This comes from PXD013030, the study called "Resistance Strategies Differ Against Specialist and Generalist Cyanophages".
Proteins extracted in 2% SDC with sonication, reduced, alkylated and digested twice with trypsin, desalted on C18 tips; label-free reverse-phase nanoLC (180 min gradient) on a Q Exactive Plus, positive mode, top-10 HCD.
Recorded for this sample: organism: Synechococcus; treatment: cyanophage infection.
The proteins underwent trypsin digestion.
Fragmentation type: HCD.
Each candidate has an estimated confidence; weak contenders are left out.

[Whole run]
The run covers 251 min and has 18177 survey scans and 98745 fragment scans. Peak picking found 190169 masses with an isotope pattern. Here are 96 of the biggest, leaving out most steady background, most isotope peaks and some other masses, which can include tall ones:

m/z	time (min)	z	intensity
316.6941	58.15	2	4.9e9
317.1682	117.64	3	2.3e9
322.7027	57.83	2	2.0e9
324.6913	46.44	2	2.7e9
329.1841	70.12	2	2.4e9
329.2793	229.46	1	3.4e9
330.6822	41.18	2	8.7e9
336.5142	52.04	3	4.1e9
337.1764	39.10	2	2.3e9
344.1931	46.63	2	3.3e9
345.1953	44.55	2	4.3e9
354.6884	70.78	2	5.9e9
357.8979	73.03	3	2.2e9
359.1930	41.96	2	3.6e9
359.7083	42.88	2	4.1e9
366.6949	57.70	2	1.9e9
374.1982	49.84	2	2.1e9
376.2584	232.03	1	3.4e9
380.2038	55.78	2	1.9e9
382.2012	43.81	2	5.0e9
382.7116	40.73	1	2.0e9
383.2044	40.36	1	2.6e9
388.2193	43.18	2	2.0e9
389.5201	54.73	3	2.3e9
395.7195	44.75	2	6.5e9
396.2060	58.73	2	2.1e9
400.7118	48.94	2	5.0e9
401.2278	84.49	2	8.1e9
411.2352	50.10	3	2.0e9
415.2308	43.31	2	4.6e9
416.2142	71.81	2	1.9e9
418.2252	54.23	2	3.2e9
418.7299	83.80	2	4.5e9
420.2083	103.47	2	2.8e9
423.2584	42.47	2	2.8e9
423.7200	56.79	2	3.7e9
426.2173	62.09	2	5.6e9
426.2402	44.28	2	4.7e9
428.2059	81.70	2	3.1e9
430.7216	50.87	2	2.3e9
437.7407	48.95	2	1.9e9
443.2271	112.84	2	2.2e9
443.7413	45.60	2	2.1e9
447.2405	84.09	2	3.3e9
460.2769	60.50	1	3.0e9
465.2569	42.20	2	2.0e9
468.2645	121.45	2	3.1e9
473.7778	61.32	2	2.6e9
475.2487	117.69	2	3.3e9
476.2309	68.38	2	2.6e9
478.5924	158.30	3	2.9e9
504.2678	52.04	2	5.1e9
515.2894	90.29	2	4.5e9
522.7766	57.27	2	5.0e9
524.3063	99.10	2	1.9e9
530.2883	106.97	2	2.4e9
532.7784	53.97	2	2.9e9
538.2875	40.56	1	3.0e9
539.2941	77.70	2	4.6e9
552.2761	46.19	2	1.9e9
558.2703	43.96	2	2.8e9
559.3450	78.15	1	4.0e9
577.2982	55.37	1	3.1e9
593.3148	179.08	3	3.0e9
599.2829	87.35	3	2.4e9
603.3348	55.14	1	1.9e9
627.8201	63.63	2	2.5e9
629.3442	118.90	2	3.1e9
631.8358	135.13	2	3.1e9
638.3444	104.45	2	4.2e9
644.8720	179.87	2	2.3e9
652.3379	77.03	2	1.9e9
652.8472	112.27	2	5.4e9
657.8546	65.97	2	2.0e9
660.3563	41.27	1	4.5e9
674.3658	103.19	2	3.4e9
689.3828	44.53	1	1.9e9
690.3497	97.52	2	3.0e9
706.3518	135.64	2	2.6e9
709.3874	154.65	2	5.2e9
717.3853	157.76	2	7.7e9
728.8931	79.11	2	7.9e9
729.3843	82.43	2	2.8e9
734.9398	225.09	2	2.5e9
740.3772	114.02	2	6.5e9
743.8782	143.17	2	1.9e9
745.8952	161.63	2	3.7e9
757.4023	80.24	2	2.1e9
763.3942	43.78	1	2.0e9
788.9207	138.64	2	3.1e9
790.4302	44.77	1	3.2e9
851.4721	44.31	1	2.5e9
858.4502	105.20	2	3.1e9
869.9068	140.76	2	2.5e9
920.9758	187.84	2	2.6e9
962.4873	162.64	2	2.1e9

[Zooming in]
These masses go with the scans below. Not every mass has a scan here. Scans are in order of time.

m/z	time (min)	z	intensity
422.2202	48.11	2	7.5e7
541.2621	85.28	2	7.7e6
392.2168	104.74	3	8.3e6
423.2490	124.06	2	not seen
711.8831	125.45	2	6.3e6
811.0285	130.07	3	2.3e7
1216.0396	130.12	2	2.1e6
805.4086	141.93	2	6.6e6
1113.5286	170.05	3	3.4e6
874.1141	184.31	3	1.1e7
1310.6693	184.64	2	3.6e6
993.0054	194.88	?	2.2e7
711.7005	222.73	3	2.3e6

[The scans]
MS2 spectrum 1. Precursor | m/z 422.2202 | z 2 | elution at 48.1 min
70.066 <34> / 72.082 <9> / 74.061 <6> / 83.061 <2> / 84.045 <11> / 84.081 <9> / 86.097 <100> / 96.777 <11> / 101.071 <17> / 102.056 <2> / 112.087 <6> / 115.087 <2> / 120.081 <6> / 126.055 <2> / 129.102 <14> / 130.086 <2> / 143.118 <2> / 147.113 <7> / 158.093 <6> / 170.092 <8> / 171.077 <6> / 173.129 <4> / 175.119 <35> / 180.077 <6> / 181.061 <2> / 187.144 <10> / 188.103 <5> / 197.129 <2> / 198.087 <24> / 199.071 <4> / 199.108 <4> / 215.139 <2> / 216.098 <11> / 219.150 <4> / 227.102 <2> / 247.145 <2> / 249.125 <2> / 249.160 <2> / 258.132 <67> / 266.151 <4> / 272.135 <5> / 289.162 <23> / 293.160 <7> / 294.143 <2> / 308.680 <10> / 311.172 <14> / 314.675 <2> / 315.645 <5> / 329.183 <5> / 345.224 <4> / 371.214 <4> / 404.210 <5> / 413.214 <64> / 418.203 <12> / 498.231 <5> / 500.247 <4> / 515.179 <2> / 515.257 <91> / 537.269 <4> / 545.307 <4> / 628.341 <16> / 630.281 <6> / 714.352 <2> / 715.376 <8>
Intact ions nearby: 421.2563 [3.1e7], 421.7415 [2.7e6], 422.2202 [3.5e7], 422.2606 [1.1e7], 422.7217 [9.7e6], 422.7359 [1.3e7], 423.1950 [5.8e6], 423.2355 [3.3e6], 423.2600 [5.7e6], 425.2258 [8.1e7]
Matched peaks:
y1 +R	175.119
y2 +N	289.162
y3 +E	418.203
y4 +P	515.257
y4++	258.132
y5 +L	628.341
y5++	314.675
y6 +S	715.376
b2 +QS	216.098
b3 +L	329.183
y1-NH3	158.093
y2-NH3	272.135
y4-NH3	498.231
y4-H2O++	249.125
b2-H2O	198.087
b2-NH3	199.071
b3-H2O	311.172
b5-H2O	537.269
a1	101.071
a2	188.103
precursor-H2O++	413.214
int PE-CO	199.108
int PE	227.102
immonium P	70.066
immonium E-H2O	84.045
immonium L/I	86.097
immonium E	102.056
immonium R-NH3	112.087
Hits:
1) QSLPENR	99%

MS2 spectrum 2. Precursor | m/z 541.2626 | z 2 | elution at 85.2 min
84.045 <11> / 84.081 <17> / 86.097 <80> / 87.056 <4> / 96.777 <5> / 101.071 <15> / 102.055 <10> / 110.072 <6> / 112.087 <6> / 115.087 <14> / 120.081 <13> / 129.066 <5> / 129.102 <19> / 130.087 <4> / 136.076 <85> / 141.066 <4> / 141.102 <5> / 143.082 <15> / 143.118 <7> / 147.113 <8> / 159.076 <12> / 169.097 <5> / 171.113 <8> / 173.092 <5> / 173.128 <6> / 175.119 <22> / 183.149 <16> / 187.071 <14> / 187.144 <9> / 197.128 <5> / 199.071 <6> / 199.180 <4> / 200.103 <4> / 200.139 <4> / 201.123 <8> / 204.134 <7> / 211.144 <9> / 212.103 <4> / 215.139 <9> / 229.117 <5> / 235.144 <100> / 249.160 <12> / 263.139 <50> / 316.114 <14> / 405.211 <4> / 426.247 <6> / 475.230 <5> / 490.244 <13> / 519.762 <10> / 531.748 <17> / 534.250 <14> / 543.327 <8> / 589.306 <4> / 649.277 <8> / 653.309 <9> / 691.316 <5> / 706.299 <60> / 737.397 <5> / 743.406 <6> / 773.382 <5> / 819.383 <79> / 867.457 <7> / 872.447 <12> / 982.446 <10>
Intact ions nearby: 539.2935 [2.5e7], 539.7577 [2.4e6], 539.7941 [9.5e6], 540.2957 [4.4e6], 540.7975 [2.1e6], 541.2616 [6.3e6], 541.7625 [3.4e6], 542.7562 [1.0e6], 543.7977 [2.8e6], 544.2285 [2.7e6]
Matched peaks:
y1 +R	175.119
y3 +TT[+27.9949]	405.211
y4 +E	534.250
y5 +D	649.277
y6 +G	706.299
y7 +L	819.383
y8 +Y	982.446
b2 +VY	263.139
a2	235.144
int LG-CO	143.118
int LG	171.113
immonium E-H2O	84.045
immonium L/I	86.097
immonium E	102.055
immonium R-NH3	112.087
immonium Y	136.076
Hits:
1) VYLGDETT[+27.9949]R	45%
2) VYLGDET[+27.9949]TR	45%
Too few site-determining ions to place the modification firmly.

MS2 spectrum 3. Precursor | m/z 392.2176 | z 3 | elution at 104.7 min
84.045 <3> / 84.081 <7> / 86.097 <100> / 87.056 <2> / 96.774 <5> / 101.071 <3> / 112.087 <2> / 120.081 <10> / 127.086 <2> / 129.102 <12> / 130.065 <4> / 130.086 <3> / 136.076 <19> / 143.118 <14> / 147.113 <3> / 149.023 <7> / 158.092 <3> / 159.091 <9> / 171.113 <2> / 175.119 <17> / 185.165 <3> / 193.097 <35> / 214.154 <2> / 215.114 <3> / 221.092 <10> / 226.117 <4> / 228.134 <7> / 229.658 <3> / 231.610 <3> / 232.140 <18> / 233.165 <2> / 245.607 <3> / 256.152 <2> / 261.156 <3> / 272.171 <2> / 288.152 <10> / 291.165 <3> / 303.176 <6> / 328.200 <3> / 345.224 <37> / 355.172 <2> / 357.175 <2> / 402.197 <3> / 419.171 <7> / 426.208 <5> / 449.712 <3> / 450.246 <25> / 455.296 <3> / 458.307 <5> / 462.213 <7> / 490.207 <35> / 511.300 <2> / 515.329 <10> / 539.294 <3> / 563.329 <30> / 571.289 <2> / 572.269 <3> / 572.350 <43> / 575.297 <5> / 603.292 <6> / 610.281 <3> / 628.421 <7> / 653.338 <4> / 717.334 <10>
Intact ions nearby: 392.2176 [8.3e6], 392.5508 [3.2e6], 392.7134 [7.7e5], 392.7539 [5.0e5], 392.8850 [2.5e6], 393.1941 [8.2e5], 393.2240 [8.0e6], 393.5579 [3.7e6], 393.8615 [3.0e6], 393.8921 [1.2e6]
Matched peaks:
y1 +R	175.119
y2 +G	232.140
y3 +I	345.224
y4 +L	458.307
y4++	229.658
y5 +G	515.329
y6 +G	572.350
b3 +M[+15.9949]RD	419.171
b4 +A	490.207
b4++	245.607
b5 +I	603.292
b7 +GG	717.334
y1-NH3	158.092
y2-NH3	215.114
y3-NH3	328.200
b3-CH4SO	355.172
b4-CH4SO	426.208
b5-CH4SO	539.294
b7-CH4SO	653.338
a4	462.213
a5	575.297
int IG-CO	143.118
int IG	171.113
int IGG	228.134
int DAIG	357.175
immonium L/I	86.097
immonium R-NH3	112.087
Hits:
1) M[+15.9949]RDAIGGLIGR	99%

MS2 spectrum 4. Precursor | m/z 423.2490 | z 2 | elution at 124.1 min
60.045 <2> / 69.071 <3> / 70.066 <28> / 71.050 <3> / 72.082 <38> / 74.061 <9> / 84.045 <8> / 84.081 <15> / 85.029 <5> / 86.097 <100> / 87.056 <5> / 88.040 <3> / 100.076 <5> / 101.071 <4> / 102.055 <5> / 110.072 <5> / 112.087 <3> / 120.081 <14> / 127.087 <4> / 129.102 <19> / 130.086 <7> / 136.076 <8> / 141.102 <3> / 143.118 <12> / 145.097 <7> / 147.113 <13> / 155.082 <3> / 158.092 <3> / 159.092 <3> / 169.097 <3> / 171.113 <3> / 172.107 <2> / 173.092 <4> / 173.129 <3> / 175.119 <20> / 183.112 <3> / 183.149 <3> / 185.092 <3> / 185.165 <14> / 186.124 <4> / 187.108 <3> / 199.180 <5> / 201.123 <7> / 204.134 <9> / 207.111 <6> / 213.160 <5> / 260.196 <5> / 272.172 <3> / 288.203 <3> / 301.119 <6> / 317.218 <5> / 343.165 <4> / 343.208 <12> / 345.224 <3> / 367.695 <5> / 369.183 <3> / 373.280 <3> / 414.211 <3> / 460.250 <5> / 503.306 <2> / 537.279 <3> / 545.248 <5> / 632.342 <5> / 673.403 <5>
Matched peaks:
y1 +K	147.113
y2 +L	260.196
y3 +L	373.280
y5 +NW	673.403
b2 +AT	173.092
y1-H2O	129.102
y1-NH3	130.086
b2-H2O	155.082
a2	145.097
int NWL	414.211
immonium T	74.061
immonium K-NH3	84.081
immonium L/I	86.097
immonium N	87.056
immonium W	159.092
Hits:
1) ATNWLLK	95%

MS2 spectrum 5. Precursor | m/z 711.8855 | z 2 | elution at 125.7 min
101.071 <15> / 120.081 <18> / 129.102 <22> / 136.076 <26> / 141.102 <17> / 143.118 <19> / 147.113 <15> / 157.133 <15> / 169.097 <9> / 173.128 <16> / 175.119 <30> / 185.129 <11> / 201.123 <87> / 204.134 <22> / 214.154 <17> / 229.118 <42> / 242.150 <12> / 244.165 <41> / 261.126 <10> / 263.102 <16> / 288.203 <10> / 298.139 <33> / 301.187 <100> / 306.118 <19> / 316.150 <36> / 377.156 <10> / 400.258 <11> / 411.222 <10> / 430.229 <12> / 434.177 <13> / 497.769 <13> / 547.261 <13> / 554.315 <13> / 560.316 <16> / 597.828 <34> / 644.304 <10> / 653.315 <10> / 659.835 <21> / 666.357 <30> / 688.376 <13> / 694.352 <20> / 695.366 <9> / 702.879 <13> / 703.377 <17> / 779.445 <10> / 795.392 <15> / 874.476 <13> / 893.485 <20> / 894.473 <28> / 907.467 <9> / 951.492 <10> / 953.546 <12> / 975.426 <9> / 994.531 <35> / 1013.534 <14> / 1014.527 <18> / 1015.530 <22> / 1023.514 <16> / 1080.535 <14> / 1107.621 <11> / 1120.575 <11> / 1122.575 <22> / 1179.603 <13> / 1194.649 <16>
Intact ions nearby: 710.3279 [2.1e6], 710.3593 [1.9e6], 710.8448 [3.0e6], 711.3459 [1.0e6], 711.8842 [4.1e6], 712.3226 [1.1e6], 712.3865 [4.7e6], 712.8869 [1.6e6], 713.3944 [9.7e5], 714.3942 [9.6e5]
Matched peaks:
y1 +K	147.113
y2 +P	244.165
y5 +H[+57.0215]EV	666.357
y6 +I	779.445
y7 +N	893.485
y8 +T	994.531
y8++	497.769
y9 +L	1107.621
y9++	554.315
y10 +S	1194.649
y10++	597.828
b2 +DL	229.118
b3 +S	316.150
b8	951.492
b9 +E	1080.535
b10 +V	1179.603
y1-H2O	129.102
b3-H2O	298.139
b4-H2O	411.222
a2	201.123
precursor-H2O++	702.879
precursor-NH3++	703.377
Hits:
1) DLSLTNIH[+57.0215]EVPK	65%
2) DLSLTNIHE[+57.0215]VPK	5%
3) anything else	30%
Too few site-determining ions to place the modification firmly.

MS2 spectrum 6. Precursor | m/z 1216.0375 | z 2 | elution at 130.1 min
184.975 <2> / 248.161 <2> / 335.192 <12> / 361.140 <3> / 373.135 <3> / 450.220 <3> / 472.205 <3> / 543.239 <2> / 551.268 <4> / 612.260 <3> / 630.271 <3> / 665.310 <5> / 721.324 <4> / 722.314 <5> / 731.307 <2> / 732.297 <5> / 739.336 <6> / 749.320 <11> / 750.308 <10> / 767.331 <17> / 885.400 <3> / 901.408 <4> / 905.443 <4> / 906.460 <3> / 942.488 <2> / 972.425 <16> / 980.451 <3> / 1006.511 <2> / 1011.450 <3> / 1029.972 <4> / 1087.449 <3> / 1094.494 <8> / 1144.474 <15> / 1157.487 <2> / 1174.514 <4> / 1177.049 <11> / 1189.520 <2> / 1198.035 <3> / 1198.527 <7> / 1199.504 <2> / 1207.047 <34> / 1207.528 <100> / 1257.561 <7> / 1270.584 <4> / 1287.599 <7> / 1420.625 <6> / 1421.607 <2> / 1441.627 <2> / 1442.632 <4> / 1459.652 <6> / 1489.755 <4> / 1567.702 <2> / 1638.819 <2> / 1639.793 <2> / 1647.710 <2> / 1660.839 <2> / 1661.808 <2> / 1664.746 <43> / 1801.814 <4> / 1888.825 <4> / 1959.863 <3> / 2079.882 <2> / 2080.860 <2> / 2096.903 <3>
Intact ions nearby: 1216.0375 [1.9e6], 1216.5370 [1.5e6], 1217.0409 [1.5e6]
Matched peaks:
y2 +TK	248.161
y3 +S	335.192
y4 +D	450.220
y5 +T	551.268
y6 +N	665.310
y8 +GY	885.400
y9 +S	972.425
y10 +D	1087.449
y11 +G	1144.474
y12 +I	1257.561
y13 +Y	1420.625
y14 +F	1567.702
y15 +P	1664.746
y16 +H	1801.814
y16++	901.408
y17 +S	1888.825
y18 +A	1959.863
y18++	980.451
y19++ +V	1029.972
y20++ +E	1094.494
b3 +QDE	373.135
b4 +V	472.205
b5 +A	543.239
b6 +S	630.271
b7 +H	767.331
b9 +PF	1011.450
b10 +Y	1174.514
b11 +I	1287.599
b13 +GD	1459.652
b19	2096.903
y15-NH3	1647.710
b6-H2O	612.260
b7-H2O	749.320
b7-NH3	750.308
b10-NH3	1157.487
b11-NH3	1270.584
b13-H2O	1441.627
b13-NH3	1442.632
b13-H2O++	721.324
b19-NH3	2079.882
a7	739.336
precursor-H2O++	1207.047
precursor-NH3++	1207.528
Hits:
1) QDEVASHPFYIGDSGYNTDSTK	99%

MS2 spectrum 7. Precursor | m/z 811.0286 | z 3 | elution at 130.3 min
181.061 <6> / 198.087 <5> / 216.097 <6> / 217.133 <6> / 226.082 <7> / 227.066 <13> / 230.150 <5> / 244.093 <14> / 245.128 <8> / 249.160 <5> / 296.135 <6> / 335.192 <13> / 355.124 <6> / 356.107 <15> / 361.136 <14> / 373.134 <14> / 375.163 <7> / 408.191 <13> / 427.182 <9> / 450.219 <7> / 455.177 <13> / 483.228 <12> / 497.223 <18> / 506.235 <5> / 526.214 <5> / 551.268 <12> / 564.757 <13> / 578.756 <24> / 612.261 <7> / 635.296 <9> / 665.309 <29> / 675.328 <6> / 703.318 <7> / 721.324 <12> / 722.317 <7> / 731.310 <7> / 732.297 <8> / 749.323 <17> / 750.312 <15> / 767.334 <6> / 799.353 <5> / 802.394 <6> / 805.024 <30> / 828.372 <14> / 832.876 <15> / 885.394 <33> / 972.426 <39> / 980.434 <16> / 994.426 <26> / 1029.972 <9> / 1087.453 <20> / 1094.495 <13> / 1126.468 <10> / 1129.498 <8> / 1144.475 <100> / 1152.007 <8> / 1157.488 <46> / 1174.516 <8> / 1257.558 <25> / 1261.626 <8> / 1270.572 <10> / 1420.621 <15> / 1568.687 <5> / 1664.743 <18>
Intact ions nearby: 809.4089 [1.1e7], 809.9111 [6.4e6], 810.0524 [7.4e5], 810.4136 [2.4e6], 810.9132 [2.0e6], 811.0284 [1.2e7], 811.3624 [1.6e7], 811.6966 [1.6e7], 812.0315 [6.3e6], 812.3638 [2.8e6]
Same neutral mass as scan 6, in a different charge state and at about the same time. Recurring here: that scan's y10, y11, y12, y13, y15, y18++, y19++ and y20++.
Matched peaks:
y3 +STK	335.192
y4 +D	450.219
y5 +T	551.268
y6 +N	665.309
y7 +Y	828.372
y8 +G	885.394
y9 +S	972.426
y10 +D	1087.453
y11 +G	1144.475
y12 +I	1257.558
y13 +Y	1420.621
y15 +PF	1664.743
y15++	832.876
y18++ +ASH	980.434
y19++ +V	1029.972
y20++ +E	1094.495
y21++ +D	1152.007
b2 +QD	244.093
b3 +E	373.134
b7	767.334
b9++ +PF	506.235
b10 +Y	1174.516
y2-H2O	230.150
y11-H2O	1126.468
b2-H2O	226.082
b2-NH3	227.066
b3-H2O	355.124
b3-NH3	356.107
b4-NH3	455.177
b5-NH3	526.214
b6-H2O	612.261
b7-H2O	749.323
b7-NH3	750.312
b7-H2O++	375.163
b9-NH3	994.426
b9-H2O++	497.223
b10-NH3	1157.488
b10-H2O++	578.756
b11-NH3	1270.572
b11-H2O++	635.296
b13-H2O++	721.324
a2	216.097
precursor-H2O+++	805.024
int PF-CO	217.133
int PF	245.128
int ASH	296.135
int PFY	408.191
Hits:
1) QDEVASHPFYIGDSGYNTDSTK	99%

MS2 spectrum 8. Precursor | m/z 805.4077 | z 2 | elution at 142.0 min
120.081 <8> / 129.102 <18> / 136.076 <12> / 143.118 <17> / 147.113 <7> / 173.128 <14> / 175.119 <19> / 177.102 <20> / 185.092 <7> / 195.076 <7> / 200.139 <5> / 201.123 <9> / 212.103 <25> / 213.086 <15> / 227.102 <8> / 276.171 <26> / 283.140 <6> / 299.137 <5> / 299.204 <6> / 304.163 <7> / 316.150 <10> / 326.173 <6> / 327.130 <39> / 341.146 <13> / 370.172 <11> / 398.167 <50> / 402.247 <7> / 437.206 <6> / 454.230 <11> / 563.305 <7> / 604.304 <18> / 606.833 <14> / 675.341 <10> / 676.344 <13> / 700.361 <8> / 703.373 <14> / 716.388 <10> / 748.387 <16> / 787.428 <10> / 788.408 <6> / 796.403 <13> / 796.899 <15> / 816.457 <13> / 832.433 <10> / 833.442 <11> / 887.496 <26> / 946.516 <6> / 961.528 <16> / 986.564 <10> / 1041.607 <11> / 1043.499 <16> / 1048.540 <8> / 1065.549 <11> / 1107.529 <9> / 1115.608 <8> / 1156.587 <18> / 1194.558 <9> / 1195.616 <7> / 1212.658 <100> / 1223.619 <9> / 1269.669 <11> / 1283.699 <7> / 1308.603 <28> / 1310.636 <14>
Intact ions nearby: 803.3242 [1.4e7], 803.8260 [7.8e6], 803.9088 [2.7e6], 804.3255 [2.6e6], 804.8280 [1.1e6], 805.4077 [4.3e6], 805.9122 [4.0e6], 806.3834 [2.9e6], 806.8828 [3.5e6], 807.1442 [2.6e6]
Matched peaks:
y1 +K	147.113
y5	563.305
y6 +H	700.361
y9 +DDL	1043.499
y10 +L	1156.587
y11 +L	1269.669
y13++ +PE	748.387
b2 +NP	212.103
b3 +E	341.146
b4 +L	454.230
y1-H2O	129.102
b2-NH3	195.076
b4-NH3	437.206
precursor-H2O++	796.403
precursor-NH3++	796.899
Hits:
1) NPELLDDLHSESLK	99%
Probably co-isolated: DPNAPEVALVSDQVR (2+, m/z 805.41): y1 175.119, b2 213.086, b3 327.130, b4 398.167, y3 402.247, y5 604.304, y6 703.373, y7 816.457, y8 887.496, y9 986.564, y10 1115.608, y11 1212.658, y12 1283.699

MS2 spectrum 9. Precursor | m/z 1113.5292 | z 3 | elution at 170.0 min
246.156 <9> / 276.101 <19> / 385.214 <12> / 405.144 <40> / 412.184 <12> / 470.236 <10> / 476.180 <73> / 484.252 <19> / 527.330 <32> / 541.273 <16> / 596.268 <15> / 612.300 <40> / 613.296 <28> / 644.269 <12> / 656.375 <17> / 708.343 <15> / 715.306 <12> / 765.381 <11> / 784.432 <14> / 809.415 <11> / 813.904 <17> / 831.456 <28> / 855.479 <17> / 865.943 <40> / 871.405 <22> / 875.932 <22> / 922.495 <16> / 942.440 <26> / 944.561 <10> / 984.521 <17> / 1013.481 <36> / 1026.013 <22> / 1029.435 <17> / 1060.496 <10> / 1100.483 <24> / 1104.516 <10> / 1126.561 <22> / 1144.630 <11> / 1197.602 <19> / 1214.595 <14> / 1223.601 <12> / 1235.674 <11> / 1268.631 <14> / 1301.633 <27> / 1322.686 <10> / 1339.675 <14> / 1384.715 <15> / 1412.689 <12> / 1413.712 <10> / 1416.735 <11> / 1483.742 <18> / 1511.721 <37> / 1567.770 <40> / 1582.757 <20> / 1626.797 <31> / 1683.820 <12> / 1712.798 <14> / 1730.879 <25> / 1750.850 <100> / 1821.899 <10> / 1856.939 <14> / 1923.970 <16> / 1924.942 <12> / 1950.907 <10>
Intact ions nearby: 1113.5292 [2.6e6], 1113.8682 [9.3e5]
Matched peaks:
y2 +AR	246.156
y5 +PAL	527.330
y6 +E	656.375
y7 +Q	784.432
y9 +EA	984.521
y11 +TE	1214.595
y12 +S	1301.633
y14++ +EV	765.381
y15 +P	1626.797
y15++	813.904
b6	613.296
b8 +PV	809.415
b9 +L	922.495
b17	1712.798
b6-NH3	596.268
Hits:
1) AAQDNLPVLSDTDATEAPEVSTEEAQEPALAR	90%

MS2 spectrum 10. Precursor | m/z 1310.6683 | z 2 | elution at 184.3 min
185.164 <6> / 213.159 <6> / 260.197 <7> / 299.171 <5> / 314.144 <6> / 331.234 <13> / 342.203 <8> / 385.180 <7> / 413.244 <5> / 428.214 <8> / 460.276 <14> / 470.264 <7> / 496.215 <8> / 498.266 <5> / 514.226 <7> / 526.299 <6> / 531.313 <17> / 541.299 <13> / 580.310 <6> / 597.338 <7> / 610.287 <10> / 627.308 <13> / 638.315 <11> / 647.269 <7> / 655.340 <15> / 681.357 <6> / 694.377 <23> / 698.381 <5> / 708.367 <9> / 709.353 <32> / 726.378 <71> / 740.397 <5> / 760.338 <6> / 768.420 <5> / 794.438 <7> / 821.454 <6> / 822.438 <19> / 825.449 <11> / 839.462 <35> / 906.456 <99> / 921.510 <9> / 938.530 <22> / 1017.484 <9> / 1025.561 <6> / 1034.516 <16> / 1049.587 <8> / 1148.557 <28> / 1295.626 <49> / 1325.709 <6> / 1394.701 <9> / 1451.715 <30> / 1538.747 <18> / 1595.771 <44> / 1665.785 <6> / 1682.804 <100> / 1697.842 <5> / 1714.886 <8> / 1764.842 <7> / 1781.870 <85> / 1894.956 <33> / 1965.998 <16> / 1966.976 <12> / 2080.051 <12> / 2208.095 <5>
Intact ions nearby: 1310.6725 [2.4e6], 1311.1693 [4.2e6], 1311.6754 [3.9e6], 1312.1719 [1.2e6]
Matched peaks:
y2 +IK	260.197
y3 +A	331.234
y4 +E	460.276
y5 +A	531.313
y6 +Y	694.377
y8 +PD	906.456
y9 +Q	1034.516
y10 +N	1148.557
y11 +F	1295.626
y12 +V	1394.701
y13 +G	1451.715
y14 +S	1538.747
y15 +G	1595.771
y16 +S	1682.804
y17 +V	1781.870
y18 +I	1894.956
y19 +A	1965.998
y20 +N	2080.051
y22 +GA	2208.095
b2 +VI	213.159
b3 +E	342.203
b4 +A	413.244
b5 +G	470.264
b6 +A	541.299
b7 +N	655.340
b8 +A	726.378
b9 +I	839.462
b10 +V	938.530
b11 +S	1025.561
b15	1325.709
b18 +FNQ	1714.886
y9-NH3	1017.484
y16-NH3	1665.785
y17-NH3	1764.842
b7-NH3	638.315
b8-H2O	708.367
b8-NH3	709.353
b9-H2O	821.454
b9-NH3	822.438
b10-NH3	921.510
b18-NH3	1697.842
a2	185.164
a8	698.381
int NAI	299.171
int AGAN	314.144
int PDYAEA	647.269
Hits:
1) VIEAGANAIVSGSGVFNQPDYAEAIK	99%

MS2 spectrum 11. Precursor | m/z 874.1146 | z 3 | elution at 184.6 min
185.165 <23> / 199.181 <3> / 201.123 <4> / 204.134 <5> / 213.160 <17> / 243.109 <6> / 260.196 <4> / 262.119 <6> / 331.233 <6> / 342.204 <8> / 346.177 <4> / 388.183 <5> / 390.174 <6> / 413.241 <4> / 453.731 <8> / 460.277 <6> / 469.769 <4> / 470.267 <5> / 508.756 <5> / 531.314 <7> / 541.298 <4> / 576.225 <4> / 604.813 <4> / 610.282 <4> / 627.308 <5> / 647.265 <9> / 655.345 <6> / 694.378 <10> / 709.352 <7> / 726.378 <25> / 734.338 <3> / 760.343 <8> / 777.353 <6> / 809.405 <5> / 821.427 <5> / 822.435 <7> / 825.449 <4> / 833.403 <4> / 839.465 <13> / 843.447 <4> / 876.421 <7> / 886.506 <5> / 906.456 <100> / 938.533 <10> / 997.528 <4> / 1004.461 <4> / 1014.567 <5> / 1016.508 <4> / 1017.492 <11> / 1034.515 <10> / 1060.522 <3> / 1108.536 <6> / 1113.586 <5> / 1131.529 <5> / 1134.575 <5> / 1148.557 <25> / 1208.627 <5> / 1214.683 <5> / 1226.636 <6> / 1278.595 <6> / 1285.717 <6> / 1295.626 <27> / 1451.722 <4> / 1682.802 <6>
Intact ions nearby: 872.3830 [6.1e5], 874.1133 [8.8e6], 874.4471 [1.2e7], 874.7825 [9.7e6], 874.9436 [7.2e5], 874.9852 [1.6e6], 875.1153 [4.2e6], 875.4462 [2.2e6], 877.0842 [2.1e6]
Same neutral mass as scan 10, at another charge and at about the same time. Shared peaks include that scan's y5, y6, y8, y9, y10, y11, y13 and y16.
Matched peaks:
y2 +IK	260.196
y3 +A	331.233
y4 +E	460.277
y5 +A	531.314
y6 +Y	694.378
y7 +D	809.405
y8 +P	906.456
y8++	453.731
y9 +Q	1034.515
y10 +N	1148.557
y11 +F	1295.626
y13 +GV	1451.722
y16 +SGS	1682.802
b2 +VI	213.160
b3 +E	342.204
b4 +A	413.241
b6 +GA	541.298
b7 +N	655.345
b8 +A	726.378
b9 +I	839.465
b10 +V	938.533
b14	1226.636
y9-H2O	1016.508
y9-NH3	1017.492
y9-H2O++	508.756
y10-NH3	1131.529
y11-NH3	1278.595
b8-NH3	709.352
b9-NH3	822.435
b14-H2O	1208.627
a2	185.165
int NQ	243.109
int FN	262.119
int PDYAEA	647.265
Hits:
1) VIEAGANAIVSGSGVFNQPDYAEAIK	99%

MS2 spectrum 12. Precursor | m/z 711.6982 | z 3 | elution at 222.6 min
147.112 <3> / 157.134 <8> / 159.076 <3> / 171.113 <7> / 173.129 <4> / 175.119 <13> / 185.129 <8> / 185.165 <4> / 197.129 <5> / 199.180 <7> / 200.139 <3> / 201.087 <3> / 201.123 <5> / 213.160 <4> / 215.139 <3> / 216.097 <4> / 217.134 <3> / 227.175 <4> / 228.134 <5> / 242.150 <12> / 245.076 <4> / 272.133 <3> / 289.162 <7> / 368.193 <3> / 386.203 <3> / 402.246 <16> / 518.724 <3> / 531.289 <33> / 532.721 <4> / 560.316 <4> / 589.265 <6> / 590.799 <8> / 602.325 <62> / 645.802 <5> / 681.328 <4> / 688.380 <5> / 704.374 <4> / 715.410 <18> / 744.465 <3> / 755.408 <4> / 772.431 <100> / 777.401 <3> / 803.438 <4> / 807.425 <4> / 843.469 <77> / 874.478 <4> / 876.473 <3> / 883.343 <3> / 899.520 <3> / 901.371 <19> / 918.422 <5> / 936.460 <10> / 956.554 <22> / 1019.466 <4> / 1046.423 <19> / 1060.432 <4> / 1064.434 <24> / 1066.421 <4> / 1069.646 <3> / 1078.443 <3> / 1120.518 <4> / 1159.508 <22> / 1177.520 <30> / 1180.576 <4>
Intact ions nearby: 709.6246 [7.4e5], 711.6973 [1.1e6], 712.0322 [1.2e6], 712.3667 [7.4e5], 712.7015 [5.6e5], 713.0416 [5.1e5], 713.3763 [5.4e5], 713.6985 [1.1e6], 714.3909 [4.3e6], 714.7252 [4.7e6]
Matched peaks:
y1 +R	175.119
y2 +N	289.162
y3 +I	402.246
y4 +E	531.289
y5 +A	602.325
y6 +L	715.410
y7 +G	772.431
y8 +A	843.469
y9 +I	956.554
y10 +L	1069.646
b2 +VA	171.113
b3 +G	228.134
b5 +GT	386.203
b10	901.371
b11 +Y	1064.434
b12 +L	1177.520
y2-NH3	272.133
y7-NH3	755.408
b5-H2O	368.193
b11-H2O	1046.423
b12-H2O	1159.508
a3	200.139
int IA-CO	157.134
int GT	159.076
int IA	185.129
int LI-CO	199.180
int AE	201.087
int GGT	216.097
int LI	227.175
int IAG	242.150
Hits:
1) VAGGTGPMDDYLIAGLAEINR	90%

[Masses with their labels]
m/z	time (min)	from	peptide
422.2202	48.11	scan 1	QSLPENR
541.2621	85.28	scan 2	VYLGDETT[+27.9949]R (site uncertain)
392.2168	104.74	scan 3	M[+15.9949]RDAIGGLIGR
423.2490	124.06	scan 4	ATNWLLK
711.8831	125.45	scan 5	DLSLTNIH[+57.0215]EVPK (uncertain)
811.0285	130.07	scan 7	QDEVASHPFYIGDSGYNTDSTK
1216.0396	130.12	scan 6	QDEVASHPFYIGDSGYNTDSTK
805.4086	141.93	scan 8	NPELLDDLHSESLK
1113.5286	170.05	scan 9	AAQDNLPVLSDTDATEAPEVSTEEAQEPALAR
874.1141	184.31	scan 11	VIEAGANAIVSGSGVFNQPDYAEAIK
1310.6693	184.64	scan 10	VIEAGANAIVSGSGVFNQPDYAEAIK
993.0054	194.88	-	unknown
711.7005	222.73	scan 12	VAGGTGPMDDYLIAGLAEINR